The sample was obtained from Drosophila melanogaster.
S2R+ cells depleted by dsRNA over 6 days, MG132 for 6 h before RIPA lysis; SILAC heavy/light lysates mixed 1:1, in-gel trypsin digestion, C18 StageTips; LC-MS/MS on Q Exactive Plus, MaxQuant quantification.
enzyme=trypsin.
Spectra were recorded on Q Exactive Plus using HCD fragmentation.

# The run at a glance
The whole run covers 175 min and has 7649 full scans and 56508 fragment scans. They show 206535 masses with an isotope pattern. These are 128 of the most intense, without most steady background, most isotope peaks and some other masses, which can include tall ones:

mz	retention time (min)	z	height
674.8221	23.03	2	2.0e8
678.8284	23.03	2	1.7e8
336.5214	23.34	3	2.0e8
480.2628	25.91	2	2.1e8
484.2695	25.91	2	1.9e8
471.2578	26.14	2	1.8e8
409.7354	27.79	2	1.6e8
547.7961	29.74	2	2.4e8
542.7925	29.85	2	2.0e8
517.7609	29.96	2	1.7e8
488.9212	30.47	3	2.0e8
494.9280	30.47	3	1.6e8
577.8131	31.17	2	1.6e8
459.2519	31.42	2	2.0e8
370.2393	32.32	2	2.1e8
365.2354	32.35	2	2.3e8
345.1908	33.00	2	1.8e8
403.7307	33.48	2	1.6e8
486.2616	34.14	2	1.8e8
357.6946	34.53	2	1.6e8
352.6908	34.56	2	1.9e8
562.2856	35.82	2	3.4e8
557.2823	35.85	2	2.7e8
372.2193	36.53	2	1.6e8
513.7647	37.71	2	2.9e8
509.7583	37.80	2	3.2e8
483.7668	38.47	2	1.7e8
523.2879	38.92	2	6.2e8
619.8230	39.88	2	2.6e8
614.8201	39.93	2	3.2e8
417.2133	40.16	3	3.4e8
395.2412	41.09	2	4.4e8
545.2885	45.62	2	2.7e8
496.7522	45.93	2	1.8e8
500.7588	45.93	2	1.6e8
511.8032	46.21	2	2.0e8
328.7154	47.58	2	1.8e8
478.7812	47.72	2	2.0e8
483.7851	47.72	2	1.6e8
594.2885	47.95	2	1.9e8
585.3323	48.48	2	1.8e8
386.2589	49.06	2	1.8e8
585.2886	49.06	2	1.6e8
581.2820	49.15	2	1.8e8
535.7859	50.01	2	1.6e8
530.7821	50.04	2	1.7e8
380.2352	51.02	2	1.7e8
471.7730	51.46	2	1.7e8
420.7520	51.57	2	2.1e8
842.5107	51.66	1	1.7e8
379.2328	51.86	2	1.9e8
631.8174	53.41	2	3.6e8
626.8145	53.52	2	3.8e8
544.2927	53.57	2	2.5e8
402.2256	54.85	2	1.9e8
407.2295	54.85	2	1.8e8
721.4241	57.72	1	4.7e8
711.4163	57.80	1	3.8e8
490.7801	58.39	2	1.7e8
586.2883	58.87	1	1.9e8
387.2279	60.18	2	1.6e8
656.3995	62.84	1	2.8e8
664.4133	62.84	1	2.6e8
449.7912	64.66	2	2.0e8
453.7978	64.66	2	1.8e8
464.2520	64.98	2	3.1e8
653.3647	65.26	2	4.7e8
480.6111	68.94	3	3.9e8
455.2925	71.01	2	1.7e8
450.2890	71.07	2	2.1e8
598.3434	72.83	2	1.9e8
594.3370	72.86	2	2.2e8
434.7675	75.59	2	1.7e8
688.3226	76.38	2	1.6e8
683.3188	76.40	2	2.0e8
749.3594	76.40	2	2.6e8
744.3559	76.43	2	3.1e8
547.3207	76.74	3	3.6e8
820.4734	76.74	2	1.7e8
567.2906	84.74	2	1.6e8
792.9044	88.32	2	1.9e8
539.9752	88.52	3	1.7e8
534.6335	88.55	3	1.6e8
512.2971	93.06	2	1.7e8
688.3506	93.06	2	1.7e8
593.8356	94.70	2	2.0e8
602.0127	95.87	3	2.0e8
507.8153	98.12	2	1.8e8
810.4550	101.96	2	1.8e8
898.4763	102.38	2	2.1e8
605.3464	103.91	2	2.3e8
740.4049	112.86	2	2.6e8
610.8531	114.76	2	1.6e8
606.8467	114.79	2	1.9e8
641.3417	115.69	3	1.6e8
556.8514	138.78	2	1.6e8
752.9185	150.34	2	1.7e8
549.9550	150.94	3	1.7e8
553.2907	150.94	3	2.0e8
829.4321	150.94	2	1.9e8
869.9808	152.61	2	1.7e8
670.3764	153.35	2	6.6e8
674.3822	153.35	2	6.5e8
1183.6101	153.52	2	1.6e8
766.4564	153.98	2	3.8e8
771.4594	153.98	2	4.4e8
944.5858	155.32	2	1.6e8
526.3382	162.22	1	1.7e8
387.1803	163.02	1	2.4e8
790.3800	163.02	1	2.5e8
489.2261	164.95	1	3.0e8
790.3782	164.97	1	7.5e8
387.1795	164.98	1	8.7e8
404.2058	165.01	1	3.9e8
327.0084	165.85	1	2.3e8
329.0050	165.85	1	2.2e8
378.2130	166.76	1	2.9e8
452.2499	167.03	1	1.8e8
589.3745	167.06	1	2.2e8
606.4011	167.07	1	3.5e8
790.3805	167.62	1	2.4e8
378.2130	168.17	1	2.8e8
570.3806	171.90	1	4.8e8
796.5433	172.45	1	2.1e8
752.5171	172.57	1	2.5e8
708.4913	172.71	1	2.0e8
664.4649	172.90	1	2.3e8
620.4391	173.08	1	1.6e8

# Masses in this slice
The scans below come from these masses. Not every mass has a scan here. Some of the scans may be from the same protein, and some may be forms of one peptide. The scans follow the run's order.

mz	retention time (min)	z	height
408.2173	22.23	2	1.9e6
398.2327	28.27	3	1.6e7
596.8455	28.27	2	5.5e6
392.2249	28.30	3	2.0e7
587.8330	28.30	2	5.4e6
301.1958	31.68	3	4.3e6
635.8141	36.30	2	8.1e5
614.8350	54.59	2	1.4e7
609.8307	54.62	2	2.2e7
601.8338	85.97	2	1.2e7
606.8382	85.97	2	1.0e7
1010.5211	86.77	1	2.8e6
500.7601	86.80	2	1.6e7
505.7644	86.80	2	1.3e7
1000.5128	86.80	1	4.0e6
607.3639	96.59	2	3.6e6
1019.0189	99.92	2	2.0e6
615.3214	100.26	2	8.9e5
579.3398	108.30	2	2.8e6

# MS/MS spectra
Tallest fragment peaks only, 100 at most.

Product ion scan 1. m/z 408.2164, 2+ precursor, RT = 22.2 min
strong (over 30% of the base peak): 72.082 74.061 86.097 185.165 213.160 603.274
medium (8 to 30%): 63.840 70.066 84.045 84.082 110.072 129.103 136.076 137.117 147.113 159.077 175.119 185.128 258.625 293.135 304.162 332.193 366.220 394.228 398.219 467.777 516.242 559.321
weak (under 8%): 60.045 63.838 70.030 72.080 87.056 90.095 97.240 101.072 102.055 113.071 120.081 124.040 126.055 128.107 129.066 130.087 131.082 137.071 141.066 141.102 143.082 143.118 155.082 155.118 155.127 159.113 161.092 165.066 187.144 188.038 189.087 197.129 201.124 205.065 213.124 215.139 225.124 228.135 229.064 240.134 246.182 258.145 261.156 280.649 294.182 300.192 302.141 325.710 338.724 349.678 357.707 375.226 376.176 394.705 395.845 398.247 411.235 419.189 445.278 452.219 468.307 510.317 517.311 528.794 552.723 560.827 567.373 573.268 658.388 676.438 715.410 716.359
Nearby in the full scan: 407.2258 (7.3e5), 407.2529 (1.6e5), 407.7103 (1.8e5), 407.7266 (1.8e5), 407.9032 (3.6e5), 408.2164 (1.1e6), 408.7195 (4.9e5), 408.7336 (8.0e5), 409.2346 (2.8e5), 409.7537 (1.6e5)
Top hit: VLSPDER - 98%
Source protein: carboxylesterase (clt, Q9W2F4)
Peak annotations: S immonium (60.045), P immonium (70.066), V immonium (72.082), E-H2O immonium (84.045), L/I immonium (86.097), E immonium (102.055), y1 (175.119), a2 (185.165), internal LS (201.124), b2 (213.160), y4++ (258.625), y5-H2O++ (293.135), b3 (300.192), y5++ (302.141), y2 (304.162), y6-H2O++ (349.678), y3 (419.189), y4 (516.242), y5 (603.274), y6 (716.359)

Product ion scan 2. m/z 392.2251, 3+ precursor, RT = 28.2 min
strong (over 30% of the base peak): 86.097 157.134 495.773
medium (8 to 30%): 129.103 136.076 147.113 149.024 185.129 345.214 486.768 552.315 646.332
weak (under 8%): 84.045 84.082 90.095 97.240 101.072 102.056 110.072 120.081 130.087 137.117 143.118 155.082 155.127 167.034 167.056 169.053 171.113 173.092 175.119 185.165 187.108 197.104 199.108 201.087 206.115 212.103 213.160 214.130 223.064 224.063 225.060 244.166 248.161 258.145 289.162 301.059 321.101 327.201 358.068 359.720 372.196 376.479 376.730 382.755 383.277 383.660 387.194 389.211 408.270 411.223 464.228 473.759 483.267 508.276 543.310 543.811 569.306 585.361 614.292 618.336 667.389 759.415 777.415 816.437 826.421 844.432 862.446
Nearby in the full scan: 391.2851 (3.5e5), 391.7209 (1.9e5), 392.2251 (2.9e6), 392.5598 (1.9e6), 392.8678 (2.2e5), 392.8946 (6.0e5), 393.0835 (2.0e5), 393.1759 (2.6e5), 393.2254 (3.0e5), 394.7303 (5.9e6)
Top hit: AIGRPATYPTK - 99%
Source protein: Eukaryotic translation initiation factor 5 (eIF5, Q9VXK6)
Peak annotations: K-NH3 immonium (84.082), L/I immonium (86.097), y1-H2O (129.103), y1-NH3 (130.087), Y immonium (136.076), internal IG-CO (143.118), y1 (147.113), internal AT-H2O (155.082), a2 (157.134), internal IG (171.113), internal AT (173.092), b2 (185.129), internal PT (199.108), internal GR (214.130), y2 (248.161), y3-H2O (327.201), y3 (345.214), y7++ (389.211), y9-H2O++ (486.768), y9++ (495.773), y4 (508.276), y10-H2O++ (543.310), y10-H2O++ isotope (543.811), y10++ (552.315), b7 (667.389), y7 (777.415)

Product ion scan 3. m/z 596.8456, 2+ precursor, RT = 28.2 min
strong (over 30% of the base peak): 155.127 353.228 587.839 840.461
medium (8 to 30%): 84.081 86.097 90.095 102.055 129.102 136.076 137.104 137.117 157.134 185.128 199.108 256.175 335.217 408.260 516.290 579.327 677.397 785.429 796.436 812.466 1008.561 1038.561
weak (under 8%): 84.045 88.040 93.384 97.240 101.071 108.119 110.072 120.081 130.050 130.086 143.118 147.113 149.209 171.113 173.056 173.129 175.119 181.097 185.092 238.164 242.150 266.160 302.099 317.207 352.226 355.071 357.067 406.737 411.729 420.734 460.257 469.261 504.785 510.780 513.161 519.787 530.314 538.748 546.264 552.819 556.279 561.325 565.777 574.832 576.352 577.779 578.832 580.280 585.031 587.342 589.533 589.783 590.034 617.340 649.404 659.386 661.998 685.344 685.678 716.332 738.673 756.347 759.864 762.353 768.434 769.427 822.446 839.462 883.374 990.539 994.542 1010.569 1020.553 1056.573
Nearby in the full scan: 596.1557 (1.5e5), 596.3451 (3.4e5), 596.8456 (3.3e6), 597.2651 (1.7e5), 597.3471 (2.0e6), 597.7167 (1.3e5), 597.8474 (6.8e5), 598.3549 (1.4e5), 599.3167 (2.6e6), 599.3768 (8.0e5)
Relative to scan 2, this peptide measures about 18.02 Da heavier. Recurring here: scan 2's b2. Moved by the same mass, divided by the ion's charge: scan 2's y9++ to 504.785, y10++ to 561.325.
Top hit: AIGR(+10.01)PATYPTK(+8.01) - 99%
Source protein: Eukaryotic translation initiation factor 5 (eIF5, Q9VXK6)
Peak annotations: L/I immonium (86.097), Y immonium (136.076), y1-H2O (137.117), internal IG-CO (143.118), y1 (155.127), a2 (157.134), internal IG (171.113), internal PT-H2O (181.097), b2 (185.128), internal PT (199.108), y2-H2O (238.164), b3 (242.150), y2 (256.175), y3-H2O (335.217), y3 (353.228), b4 (408.260), b8-H2O++ (411.729), b8++ (420.734), b9-H2O++ (460.257), b9++ (469.261), y9++ (504.785), b10-H2O++ (510.780), y4 (516.290), b10++ (519.787), y10++ (561.325), b6 (576.352), prec-H2O++ (587.839), y5 (617.340), a7 (649.404), b7-H2O (659.386), b7 (677.397), y7 (785.429), a8 (812.466), b8-H2O (822.446), b8 (840.461), y9 (1008.561), a10 (1010.569), b10-H2O (1020.553), b10 (1038.561)

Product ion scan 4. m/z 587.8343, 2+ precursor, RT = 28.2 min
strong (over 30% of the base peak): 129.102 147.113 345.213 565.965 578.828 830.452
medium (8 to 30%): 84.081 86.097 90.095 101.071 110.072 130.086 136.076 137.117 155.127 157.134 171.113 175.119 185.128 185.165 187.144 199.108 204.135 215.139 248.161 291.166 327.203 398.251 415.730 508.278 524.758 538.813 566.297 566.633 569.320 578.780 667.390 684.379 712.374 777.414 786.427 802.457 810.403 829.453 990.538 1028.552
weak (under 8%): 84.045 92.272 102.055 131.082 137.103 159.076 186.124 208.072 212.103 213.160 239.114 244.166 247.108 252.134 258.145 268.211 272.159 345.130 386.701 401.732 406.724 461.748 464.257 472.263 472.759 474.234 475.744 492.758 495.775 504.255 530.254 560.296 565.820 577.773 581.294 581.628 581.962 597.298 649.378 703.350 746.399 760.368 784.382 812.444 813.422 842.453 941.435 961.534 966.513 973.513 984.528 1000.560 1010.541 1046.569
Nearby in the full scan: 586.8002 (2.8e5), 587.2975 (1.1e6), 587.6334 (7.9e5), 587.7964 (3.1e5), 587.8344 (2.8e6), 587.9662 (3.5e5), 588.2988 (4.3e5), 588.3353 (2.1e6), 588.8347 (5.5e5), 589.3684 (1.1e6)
The same neutral mass as scan 2, at another charge and at about the same time. Shared peaks include that scan's b2, b7, y1, y2, y3, y4, y7 and y9++.
Top hit: AIGRPATYPTK - 99%
Source protein: Eukaryotic translation initiation factor 5 (eIF5, Q9VXK6)
Peak annotations: K-NH3 immonium (84.081), L/I immonium (86.097), y1-H2O (129.102), y1-NH3 (130.086), Y immonium (136.076), y1 (147.113), a2 (157.134), internal IG (171.113), b2 (185.128), internal PT (199.108), y2 (248.161), y3-H2O (327.203), y3 (345.213), b4 (398.251), b8-H2O++ (406.724), b8++ (415.730), b9++ (464.257), y9++ (495.775), y4 (508.278), prec-H2O++ (578.828), b7-H2O (649.378), b7 (667.390), y7 (777.414), a8 (802.457), b8-H2O (812.444), b8-NH3 (813.422), b8 (830.452), y9-NH3 (973.513), y9 (990.538), a10 (1000.560), b10-H2O (1010.541), b10 (1028.552)

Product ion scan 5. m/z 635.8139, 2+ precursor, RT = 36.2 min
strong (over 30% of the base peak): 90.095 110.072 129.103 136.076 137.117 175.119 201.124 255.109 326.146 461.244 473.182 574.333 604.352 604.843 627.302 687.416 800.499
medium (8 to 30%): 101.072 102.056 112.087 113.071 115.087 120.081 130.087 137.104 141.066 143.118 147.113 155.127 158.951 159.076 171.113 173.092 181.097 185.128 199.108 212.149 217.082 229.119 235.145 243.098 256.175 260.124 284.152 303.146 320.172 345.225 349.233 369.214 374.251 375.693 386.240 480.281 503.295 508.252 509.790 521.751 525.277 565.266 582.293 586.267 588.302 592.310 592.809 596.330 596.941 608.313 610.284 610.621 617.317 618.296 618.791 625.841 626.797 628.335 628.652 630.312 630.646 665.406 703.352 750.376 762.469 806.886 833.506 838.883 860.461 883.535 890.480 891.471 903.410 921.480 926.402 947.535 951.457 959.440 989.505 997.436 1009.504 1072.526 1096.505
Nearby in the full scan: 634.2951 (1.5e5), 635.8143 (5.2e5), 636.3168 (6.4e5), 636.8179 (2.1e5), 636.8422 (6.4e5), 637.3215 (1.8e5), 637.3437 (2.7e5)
Top hit: YRSENFEAVR - 90%
Source protein: carboxylesterase (clt, Q9W2F4)
Peak annotations: E immonium (102.056), R-NH3 immonium (112.087), F immonium (120.081), Y immonium (136.076), y1 (175.119), y2-H2O (256.175), b2-NH3 (303.146), b2 (320.172), y3 (345.225), prec-NH3++ (627.302), b7 (926.402), y8 (951.457), b8 (997.436), b9 (1096.505)

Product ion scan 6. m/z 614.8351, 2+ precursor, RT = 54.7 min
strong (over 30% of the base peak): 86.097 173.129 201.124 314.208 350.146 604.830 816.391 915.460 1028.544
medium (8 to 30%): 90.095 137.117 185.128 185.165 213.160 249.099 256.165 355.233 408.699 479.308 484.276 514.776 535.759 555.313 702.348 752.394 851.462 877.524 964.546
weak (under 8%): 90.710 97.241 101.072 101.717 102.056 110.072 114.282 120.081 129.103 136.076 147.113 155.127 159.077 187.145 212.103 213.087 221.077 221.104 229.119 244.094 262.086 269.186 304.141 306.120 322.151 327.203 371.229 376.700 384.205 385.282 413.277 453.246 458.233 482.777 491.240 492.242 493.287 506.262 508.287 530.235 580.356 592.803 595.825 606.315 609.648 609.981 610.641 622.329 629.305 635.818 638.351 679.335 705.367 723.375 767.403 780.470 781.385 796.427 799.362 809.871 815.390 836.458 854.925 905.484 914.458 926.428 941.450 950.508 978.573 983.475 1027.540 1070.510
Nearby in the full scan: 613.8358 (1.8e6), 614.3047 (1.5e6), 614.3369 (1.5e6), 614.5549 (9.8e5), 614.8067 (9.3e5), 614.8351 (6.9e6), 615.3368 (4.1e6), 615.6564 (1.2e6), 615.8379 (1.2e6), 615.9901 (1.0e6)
Top hit: TVLVNM(+15.99)AEVAR(+10.01) - 99%
Source protein: Eukaryotic translation initiation factor 5 (eIF5, Q9VXK6)
Peak annotations: L/I immonium (86.097), E immonium (102.056), a2 (173.129), y1 (185.128), internal VL-CO (185.165), b2 (201.124), internal VL (213.160), internal EV (229.119), y2 (256.165), internal NM(+15.99) (262.086), b3 (314.208), internal LVN (327.203), y3 (355.233), y7-CH4SO++ (376.700), a4 (385.282), y7++ (408.699), b4 (413.277), y8++ (458.233), y9-CH4SO++ (482.777), y4 (484.276), y9-NH3++ (506.262), y9++ (514.776), y5 (555.313), prec-NH3++ (606.315), y6-CH4SO (638.351), y6 (702.348), y7-CH4SO (752.394), y7-NH3 (799.362), y7 (816.391), y8-CH4SO (851.462), y8 (915.460), y9-CH4SO (964.546), y9 (1028.544)

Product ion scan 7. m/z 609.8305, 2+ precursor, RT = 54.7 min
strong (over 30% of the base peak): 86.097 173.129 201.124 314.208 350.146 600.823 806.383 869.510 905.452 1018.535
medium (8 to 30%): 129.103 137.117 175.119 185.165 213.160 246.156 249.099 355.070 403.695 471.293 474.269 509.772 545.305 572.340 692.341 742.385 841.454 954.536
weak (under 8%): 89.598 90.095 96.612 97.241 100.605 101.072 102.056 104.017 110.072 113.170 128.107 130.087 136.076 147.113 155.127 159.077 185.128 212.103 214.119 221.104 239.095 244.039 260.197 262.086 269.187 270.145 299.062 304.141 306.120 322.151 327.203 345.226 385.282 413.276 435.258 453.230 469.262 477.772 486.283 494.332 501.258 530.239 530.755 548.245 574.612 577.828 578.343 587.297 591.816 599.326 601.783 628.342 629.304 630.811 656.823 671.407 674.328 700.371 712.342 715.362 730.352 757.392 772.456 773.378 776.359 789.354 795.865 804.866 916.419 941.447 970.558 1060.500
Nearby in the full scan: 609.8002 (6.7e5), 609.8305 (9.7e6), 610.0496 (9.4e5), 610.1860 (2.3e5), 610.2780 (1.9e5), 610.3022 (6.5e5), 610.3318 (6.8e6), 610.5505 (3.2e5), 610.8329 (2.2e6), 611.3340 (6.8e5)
Compared with scan 6, the neutral mass is about 10.01 Da lighter. The peaks in common include that scan's b2, b3 and b4. Shifted by that mass: that scan's y1 to 175.119, y2 to 246.156, y3 to 345.226, y4 to 474.269, y5 to 545.305.
Top hit: TVLVNM(+15.99)AEVAR - 99%
Source protein: Eukaryotic translation initiation factor 5 (eIF5, Q9VXK6)
Peak annotations: L/I immonium (86.097), E immonium (102.056), a2 (173.129), y1 (175.119), internal VL-CO (185.165), b2 (201.124), internal VL (213.160), internal VN (214.119), y2 (246.156), internal NM(+15.99) (262.086), b3 (314.208), internal LVN (327.203), y3 (345.226), a4 (385.282), y7++ (403.695), b4 (413.276), y8++ (453.230), y4 (474.269), y9-CH4SO++ (477.772), y9-NH3++ (501.258), y9++ (509.772), y5 (545.305), prec-CH4SO++ (577.828), prec-H2O++ (600.823), y6-CH4SO (628.342), y6-H2O (674.328), y6 (692.341), y7-CH4SO (742.385), y7-NH3 (789.354), y7 (806.383), y8-CH4SO (841.454), y8 (905.452), y9-CH4SO (954.536), y9 (1018.535)
Probable co-eluting peptide: KENLETLGGM(+15.99)SSISSEGTTHSVR (4+), giving y5 (599.326), y6 (700.371), b6 (715.362), y7 (757.392), y10 (1060.500)

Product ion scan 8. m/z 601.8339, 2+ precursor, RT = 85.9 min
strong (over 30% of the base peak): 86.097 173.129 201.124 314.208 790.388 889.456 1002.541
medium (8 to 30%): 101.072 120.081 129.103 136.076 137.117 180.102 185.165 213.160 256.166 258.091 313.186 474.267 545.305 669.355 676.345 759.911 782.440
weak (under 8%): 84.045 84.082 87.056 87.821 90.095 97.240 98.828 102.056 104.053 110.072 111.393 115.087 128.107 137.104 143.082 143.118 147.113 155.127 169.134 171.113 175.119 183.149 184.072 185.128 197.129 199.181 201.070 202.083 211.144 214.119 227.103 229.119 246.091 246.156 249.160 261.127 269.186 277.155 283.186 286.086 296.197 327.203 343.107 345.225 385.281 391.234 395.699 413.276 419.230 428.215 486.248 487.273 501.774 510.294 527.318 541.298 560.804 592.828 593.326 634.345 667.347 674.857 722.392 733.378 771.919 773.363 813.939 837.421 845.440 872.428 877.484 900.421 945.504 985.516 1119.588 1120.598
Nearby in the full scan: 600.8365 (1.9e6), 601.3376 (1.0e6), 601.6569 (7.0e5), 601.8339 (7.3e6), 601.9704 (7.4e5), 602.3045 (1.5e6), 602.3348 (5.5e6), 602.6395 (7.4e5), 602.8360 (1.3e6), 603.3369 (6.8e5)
Relative to scan 7, the neutral mass is about 15.99 Da lighter. Shared peaks include that scan's b2, b3, b4, y1, y2, y3, y4 and y5. Shifted by that mass, divided by the ion's charge: scan 7's y6 to 676.345, y7 to 790.388, y7++ to 395.699, y8 to 889.456, y9 to 1002.541.
Top hit: TVLVNMAEVAR - 99%
Source protein: Eukaryotic translation initiation factor 5 (eIF5, Q9VXK6)
Peak annotations: E-H2O immonium (84.045), L/I immonium (86.097), N immonium (87.056), E immonium (102.056), M immonium (104.053), internal VA-CO (143.118), internal VA (171.113), a2 (173.129), y1 (175.119), internal VL-CO (185.165), b2 (201.124), internal VL (213.160), internal VN (214.119), internal EV (229.119), internal NM (246.091), y2 (246.156), b3-H2O (296.197), b3 (314.208), internal LVN (327.203), y3 (345.225), a4 (385.281), y7++ (395.699), b4 (413.276), y4 (474.267), y9++ (501.774), b5-NH3 (510.294), b5 (527.318), y5 (545.305), prec-H2O++ (592.828), prec-H2O++ isotope (593.326), y6 (676.345), y7-NH3 (773.363), y7 (790.388), y8-NH3 (872.428), y8 (889.456), y9-NH3 (985.516), y9 (1002.541)

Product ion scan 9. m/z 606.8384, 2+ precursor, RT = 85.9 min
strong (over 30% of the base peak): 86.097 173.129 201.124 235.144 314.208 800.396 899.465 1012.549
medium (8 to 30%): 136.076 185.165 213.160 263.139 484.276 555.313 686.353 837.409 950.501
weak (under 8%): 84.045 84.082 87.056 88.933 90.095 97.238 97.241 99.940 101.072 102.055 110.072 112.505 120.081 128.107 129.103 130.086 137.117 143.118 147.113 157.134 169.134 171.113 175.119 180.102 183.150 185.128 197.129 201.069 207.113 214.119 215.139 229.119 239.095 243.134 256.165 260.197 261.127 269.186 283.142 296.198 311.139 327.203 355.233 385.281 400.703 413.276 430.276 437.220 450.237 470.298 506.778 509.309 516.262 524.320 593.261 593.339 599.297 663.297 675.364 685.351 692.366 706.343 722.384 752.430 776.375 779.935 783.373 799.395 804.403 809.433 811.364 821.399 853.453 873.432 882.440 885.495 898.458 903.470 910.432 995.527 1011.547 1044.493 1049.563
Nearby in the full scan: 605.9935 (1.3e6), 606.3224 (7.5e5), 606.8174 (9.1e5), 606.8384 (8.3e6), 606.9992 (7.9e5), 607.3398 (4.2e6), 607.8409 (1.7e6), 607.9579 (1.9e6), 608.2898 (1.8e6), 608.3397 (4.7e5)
Compared with scan 8, the neutral mass is about 10.01 Da heavier. Recurring here: scan 8's b2, b3 and b4. Shifted by that mass: scan 8's y1 to 185.128, y2 to 256.165, y3 to 355.233, y4 to 484.276, y5 to 555.313.
Top hit: TVLVNMAEVAR(+10.01) - 99%
Source protein: Eukaryotic translation initiation factor 5 (eIF5, Q9VXK6)
Peak annotations: E-H2O immonium (84.045), L/I immonium (86.097), N immonium (87.056), E immonium (102.055), internal VA-CO (143.118), internal VA (171.113), a2 (173.129), y1 (185.128), internal VL-CO (185.165), b2 (201.124), internal VL (213.160), internal VN (214.119), internal EV (229.119), y2 (256.165), b3-H2O (296.198), b3 (314.208), internal LVN (327.203), y3 (355.233), a4 (385.281), y7++ (400.703), b4 (413.276), y8++ (450.237), y4 (484.276), y9++ (506.778), b5-H2O (509.309), y5 (555.313), y6 (686.353), y7-NH3 (783.373), y7 (800.396), y8-NH3 (882.440), y8 (899.465), y9-NH3 (995.527), y9 (1012.549)

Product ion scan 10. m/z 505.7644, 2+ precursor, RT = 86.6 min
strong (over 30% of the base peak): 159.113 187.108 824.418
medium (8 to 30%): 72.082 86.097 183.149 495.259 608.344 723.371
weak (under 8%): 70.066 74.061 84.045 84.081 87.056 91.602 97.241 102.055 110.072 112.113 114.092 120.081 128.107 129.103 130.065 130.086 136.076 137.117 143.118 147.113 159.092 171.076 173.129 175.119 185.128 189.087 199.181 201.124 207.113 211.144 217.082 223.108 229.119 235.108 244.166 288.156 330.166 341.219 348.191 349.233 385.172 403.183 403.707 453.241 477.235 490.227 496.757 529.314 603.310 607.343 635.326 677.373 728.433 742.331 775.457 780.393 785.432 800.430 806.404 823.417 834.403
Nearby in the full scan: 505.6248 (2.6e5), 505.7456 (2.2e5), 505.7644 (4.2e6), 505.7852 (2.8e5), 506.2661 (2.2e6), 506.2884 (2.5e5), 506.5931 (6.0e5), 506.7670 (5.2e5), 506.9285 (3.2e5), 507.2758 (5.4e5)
Top hit: SVTDIFYR(+10.01) - 99%
Source protein: Eukaryotic translation initiation factor 5 (eIF5, Q9VXK6)
Peak annotations: V immonium (72.082), T immonium (74.061), L/I immonium (86.097), F immonium (120.081), Y immonium (136.076), a2 (159.113), internal VT-CO (173.129), y1 (185.128), b2 (187.108), internal TD-CO (189.087), internal VT (201.124), internal TD (217.082), internal DI (229.119), b3 (288.156), internal TDI (330.166), y2 (348.191), b4-H2O (385.172), b4 (403.183), y6-H2O++ (403.707), y7-H2O++ (453.241), internal TDIF (477.235), y3 (495.259), prec-H2O++ (496.757), y4 (608.344), y5 (723.371), y6-H2O (806.404), y6 (824.418)

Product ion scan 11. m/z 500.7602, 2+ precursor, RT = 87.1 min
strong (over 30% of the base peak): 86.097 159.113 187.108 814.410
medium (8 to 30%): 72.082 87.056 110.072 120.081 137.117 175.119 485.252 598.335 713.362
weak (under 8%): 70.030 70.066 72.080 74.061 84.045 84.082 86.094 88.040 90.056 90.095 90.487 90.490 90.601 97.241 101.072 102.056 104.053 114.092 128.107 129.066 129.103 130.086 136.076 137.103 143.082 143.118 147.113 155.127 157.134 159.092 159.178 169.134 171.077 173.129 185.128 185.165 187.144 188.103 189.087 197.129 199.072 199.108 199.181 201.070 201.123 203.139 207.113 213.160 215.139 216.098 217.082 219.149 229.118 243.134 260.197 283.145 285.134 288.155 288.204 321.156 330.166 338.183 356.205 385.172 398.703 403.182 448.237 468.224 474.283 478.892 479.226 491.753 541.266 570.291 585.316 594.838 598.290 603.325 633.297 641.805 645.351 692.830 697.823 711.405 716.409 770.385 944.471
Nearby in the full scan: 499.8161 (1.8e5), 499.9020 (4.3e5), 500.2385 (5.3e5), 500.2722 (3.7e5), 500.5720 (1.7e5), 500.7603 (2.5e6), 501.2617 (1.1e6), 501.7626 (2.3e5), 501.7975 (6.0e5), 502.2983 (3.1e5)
Compared with scan 10, this peptide measures about 10.01 Da lighter. The peaks in common include that scan's b2, b3 and b4. Shifted by that mass: scan 10's y1 to 175.119, y2 to 338.183, y3 to 485.252, y4 to 598.335, y5 to 713.362.
Top hit: SVTDIFYR - 99%
Source protein: Eukaryotic translation initiation factor 5 (eIF5, Q9VXK6)
Peak annotations: V immonium (72.082), T immonium (74.061), L/I immonium (86.097), D immonium (88.040), F immonium (120.081), Y immonium (136.076), a2 (159.113), internal VT-CO (173.129), y1 (175.119), b2 (187.108), internal TD-CO (189.087), internal TD-H2O (199.072), internal VT (201.123), internal TD (217.082), internal DI (229.118), b3 (288.155), y2-NH3 (321.156), internal TDI (330.166), y2 (338.183), b4-H2O (385.172), y6-H2O++ (398.703), b4 (403.182), y7-H2O++ (448.237), y3-NH3 (468.224), y3 (485.252), prec-H2O++ (491.753), y4 (598.335), y5 (713.362), y6 (814.410)

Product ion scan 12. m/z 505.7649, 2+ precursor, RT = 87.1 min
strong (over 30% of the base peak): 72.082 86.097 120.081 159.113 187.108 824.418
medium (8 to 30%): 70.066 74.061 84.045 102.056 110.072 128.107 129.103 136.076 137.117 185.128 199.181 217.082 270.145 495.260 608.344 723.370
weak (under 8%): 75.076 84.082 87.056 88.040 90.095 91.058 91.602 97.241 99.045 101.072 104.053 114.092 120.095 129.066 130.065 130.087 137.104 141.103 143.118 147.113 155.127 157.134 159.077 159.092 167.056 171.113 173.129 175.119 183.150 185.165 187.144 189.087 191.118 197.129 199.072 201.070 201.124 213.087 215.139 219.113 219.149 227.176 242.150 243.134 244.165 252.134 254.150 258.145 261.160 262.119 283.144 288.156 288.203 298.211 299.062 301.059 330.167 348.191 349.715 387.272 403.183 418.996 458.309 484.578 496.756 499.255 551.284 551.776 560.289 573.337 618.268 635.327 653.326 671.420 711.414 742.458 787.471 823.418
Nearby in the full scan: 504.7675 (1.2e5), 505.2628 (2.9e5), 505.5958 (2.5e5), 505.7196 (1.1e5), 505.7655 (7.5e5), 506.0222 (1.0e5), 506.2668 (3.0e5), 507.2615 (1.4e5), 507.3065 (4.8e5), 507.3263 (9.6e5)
Same precursor as scan 10 and at about the same time. Shared peaks include scan 10's b3, b4, y1, y2, y3, y4, y5 and y6.
Top hit: SVTDIFYR(+10.01) - 99%
Source protein: Eukaryotic translation initiation factor 5 (eIF5, Q9VXK6)
Peak annotations: V immonium (72.082), T immonium (74.061), L/I immonium (86.097), D immonium (88.040), F immonium (120.081), Y immonium (136.076), a2 (159.113), internal VT-CO (173.129), y1 (185.128), b2 (187.108), internal TD-CO (189.087), internal TD-H2O (199.072), internal VT (201.124), internal TD (217.082), internal IF (261.160), b3-H2O (270.145), b3 (288.156), internal TDI (330.167), y2 (348.191), b4 (403.183), y3 (495.260), prec-H2O++ (496.756), y4 (608.344), y5 (723.370), y6 (824.418)

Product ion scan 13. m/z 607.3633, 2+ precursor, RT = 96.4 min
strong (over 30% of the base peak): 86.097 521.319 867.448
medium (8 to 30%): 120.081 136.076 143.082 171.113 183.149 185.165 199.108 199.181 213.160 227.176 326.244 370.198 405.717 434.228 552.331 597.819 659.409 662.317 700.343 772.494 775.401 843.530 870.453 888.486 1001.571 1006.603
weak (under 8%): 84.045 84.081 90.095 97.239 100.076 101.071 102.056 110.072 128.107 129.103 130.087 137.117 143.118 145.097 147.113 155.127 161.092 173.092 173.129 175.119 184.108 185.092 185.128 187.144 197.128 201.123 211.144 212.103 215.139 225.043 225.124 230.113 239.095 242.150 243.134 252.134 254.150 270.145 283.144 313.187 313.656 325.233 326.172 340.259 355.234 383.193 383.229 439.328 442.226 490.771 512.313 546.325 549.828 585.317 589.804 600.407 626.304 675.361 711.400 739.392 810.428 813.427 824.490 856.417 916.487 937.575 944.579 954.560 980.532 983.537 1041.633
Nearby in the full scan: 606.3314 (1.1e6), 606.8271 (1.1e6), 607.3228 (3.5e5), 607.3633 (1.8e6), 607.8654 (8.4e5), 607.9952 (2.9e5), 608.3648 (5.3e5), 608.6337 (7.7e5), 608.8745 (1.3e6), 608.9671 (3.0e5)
Top hit: ATPTAILANTLK - 99%
Source protein: carboxylesterase (clt, Q9W2F4)
Peak annotations: K-NH3 immonium (84.081), L/I immonium (86.097), y1-H2O (129.103), y1-NH3 (130.087), a2 (145.097), y1 (147.113), b2 (173.092), a3 (242.150), b3-H2O (252.134), b3 (270.145), internal PTAI (383.229), b5 (442.226), y10-H2O++ (512.313), y10++ (521.319), y5 (546.325), y6 (659.409), y7 (772.494), y8 (843.530), y9 (944.579), y10 (1041.633)

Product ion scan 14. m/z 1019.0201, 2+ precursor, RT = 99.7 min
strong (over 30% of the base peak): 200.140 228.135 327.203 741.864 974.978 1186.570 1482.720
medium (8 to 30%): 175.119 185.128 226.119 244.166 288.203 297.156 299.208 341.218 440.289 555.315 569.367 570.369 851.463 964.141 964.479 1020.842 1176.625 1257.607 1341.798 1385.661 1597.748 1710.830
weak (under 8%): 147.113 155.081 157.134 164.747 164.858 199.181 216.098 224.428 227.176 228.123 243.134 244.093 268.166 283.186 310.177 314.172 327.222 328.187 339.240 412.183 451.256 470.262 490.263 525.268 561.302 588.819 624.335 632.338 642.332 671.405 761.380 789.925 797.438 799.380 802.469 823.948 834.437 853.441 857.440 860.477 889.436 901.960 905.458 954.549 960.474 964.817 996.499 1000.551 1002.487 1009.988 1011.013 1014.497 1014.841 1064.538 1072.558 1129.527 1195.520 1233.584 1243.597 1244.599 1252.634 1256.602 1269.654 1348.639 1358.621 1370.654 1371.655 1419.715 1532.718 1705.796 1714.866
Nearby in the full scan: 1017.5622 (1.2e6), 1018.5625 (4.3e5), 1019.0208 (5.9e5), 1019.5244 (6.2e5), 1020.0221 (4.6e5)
Top hit: NLVLDPQAPEAQEAASDIR - 99%
Source protein: carboxylesterase (clt, Q9W2F4)
Peak annotations: y1 (175.119), a2 (200.140), internal PQ (226.119), b2 (228.135), y2 (288.203), internal PQA (297.156), a3 (299.208), b3-NH3 (310.177), b3 (327.203), internal VLD (328.187), internal DPQA (412.183), b4 (440.289), y4 (490.263), b5 (555.315), y5 (561.302), y6 (632.338), y14++ (741.864), y7 (761.380), y15++ (799.380), b8-NH3 (834.437), b8 (851.463), y8 (889.436), y17++ (905.458), y9 (960.474), y11 (1186.570), y12 (1257.607), y13 (1385.661), y14 (1482.720), y15 (1597.748), y16 (1710.830)

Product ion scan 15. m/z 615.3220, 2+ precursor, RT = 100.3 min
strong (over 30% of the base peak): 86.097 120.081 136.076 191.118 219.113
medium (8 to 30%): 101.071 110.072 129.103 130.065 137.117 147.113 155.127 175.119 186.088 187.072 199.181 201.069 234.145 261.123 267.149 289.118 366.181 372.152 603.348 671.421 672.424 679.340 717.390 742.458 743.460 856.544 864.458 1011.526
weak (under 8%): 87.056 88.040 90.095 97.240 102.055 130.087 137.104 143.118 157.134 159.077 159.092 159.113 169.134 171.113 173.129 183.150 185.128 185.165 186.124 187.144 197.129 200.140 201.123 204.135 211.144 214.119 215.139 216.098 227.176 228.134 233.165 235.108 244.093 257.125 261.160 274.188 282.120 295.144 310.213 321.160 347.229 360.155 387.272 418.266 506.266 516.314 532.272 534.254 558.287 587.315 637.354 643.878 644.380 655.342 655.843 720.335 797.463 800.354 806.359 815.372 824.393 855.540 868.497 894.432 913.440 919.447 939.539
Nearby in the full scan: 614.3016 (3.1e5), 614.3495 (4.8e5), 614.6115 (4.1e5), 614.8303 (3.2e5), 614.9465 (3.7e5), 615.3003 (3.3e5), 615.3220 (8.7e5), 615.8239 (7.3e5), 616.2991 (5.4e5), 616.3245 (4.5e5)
Top hit: AFFFNGQALSK - 99%
Source protein: carboxylesterase (clt, Q9W2F4)
Peak annotations: L/I immonium (86.097), N immonium (87.056), Q immonium (101.071), F immonium (120.081), y1-H2O (129.103), y1-NH3 (130.087), y1 (147.113), a2 (191.118), b2 (219.113), y2 (234.145), internal GQA (257.125), y3 (347.229), b3 (366.181), y4 (418.266), y9++ (506.266), y6 (603.348), y7 (717.390), y8 (864.458), y9 (1011.526)

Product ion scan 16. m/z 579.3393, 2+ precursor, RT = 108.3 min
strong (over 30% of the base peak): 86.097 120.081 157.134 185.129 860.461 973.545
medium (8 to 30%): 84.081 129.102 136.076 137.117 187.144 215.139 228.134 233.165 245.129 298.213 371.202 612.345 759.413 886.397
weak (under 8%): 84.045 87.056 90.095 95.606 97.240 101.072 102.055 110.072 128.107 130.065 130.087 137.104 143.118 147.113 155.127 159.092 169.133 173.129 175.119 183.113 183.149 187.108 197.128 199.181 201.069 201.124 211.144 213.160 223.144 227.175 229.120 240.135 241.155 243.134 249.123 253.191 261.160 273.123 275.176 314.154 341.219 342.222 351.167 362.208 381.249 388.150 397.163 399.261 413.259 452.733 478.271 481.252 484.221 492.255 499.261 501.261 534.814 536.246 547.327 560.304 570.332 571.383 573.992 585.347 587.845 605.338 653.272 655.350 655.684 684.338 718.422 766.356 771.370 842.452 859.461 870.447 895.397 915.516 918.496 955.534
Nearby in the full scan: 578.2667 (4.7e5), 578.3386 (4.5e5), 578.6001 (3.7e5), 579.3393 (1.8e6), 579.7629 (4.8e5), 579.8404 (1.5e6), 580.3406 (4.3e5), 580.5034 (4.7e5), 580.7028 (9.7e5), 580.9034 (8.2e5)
Top hit: ALLTFLQSEK(+8.01) - 99%
Source protein: carboxylesterase (clt, Q9W2F4)
Peak annotations: E-H2O immonium (84.045), L/I immonium (86.097), Q immonium (101.072), E immonium (102.055), F immonium (120.081), y1-H2O (137.117), y1 (155.127), a2 (157.134), b2 (185.129), internal LT-CO (187.144), internal LT-H2O (197.128), internal LL-CO (199.181), internal LT (215.139), internal LL (227.175), internal FL-CO (233.165), internal TF (249.123), internal FL (261.160), b3 (298.213), internal LTF (362.208), y3 (371.202), b4-H2O (381.249), b4 (399.261), y8-H2O++ (478.271), y4-H2O (481.252), y4 (499.261), y9-H2O++ (534.814), prec-H2O++ (570.332), y5 (612.345), y6 (759.413), y7-H2O (842.452), y7 (860.461), y8-H2O (955.534), y8 (973.545)

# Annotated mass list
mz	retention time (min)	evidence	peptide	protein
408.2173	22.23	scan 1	VLSPDER	clt
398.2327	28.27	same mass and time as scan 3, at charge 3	AIGR(+10.01)PATYPTK(+8.01)	eIF5
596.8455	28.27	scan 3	AIGR(+10.01)PATYPTK(+8.01)	eIF5
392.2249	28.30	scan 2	AIGRPATYPTK	eIF5
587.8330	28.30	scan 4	AIGRPATYPTK	eIF5
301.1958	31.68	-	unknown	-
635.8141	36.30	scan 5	YRSENFEAVR	clt
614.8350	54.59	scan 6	TVLVNM(+15.99)AEVAR(+10.01)	eIF5
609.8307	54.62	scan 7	TVLVNM(+15.99)AEVAR	eIF5
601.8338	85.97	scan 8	TVLVNMAEVAR	eIF5
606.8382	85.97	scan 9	TVLVNMAEVAR(+10.01)	eIF5
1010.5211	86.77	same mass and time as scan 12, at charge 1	SVTDIFYR(+10.01)	eIF5
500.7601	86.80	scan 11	SVTDIFYR	eIF5
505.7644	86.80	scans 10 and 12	SVTDIFYR(+10.01)	eIF5
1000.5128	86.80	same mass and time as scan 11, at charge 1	SVTDIFYR	eIF5
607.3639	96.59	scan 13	ATPTAILANTLK	clt
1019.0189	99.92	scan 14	NLVLDPQAPEAQEAASDIR	clt
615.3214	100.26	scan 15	AFFFNGQALSK	clt
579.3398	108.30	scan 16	ALLTFLQSEK(+8.01)	clt

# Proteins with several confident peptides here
- Scans 1, 5, 13, 14, 15 and 16: 6 peptides of carboxylesterase (clt, Q9W2F4). These scans cover residues 266-294, 369-398 and 550-559 of its 562 residues.
- Scans 2, 3, 4, 6, 7, 8, 9, 10, 11 and 12: 3 peptides of Eukaryotic translation initiation factor 5 (eIF5, Q9VXK6). These scans cover residues 9-16 and 35-56 of its 464 residues.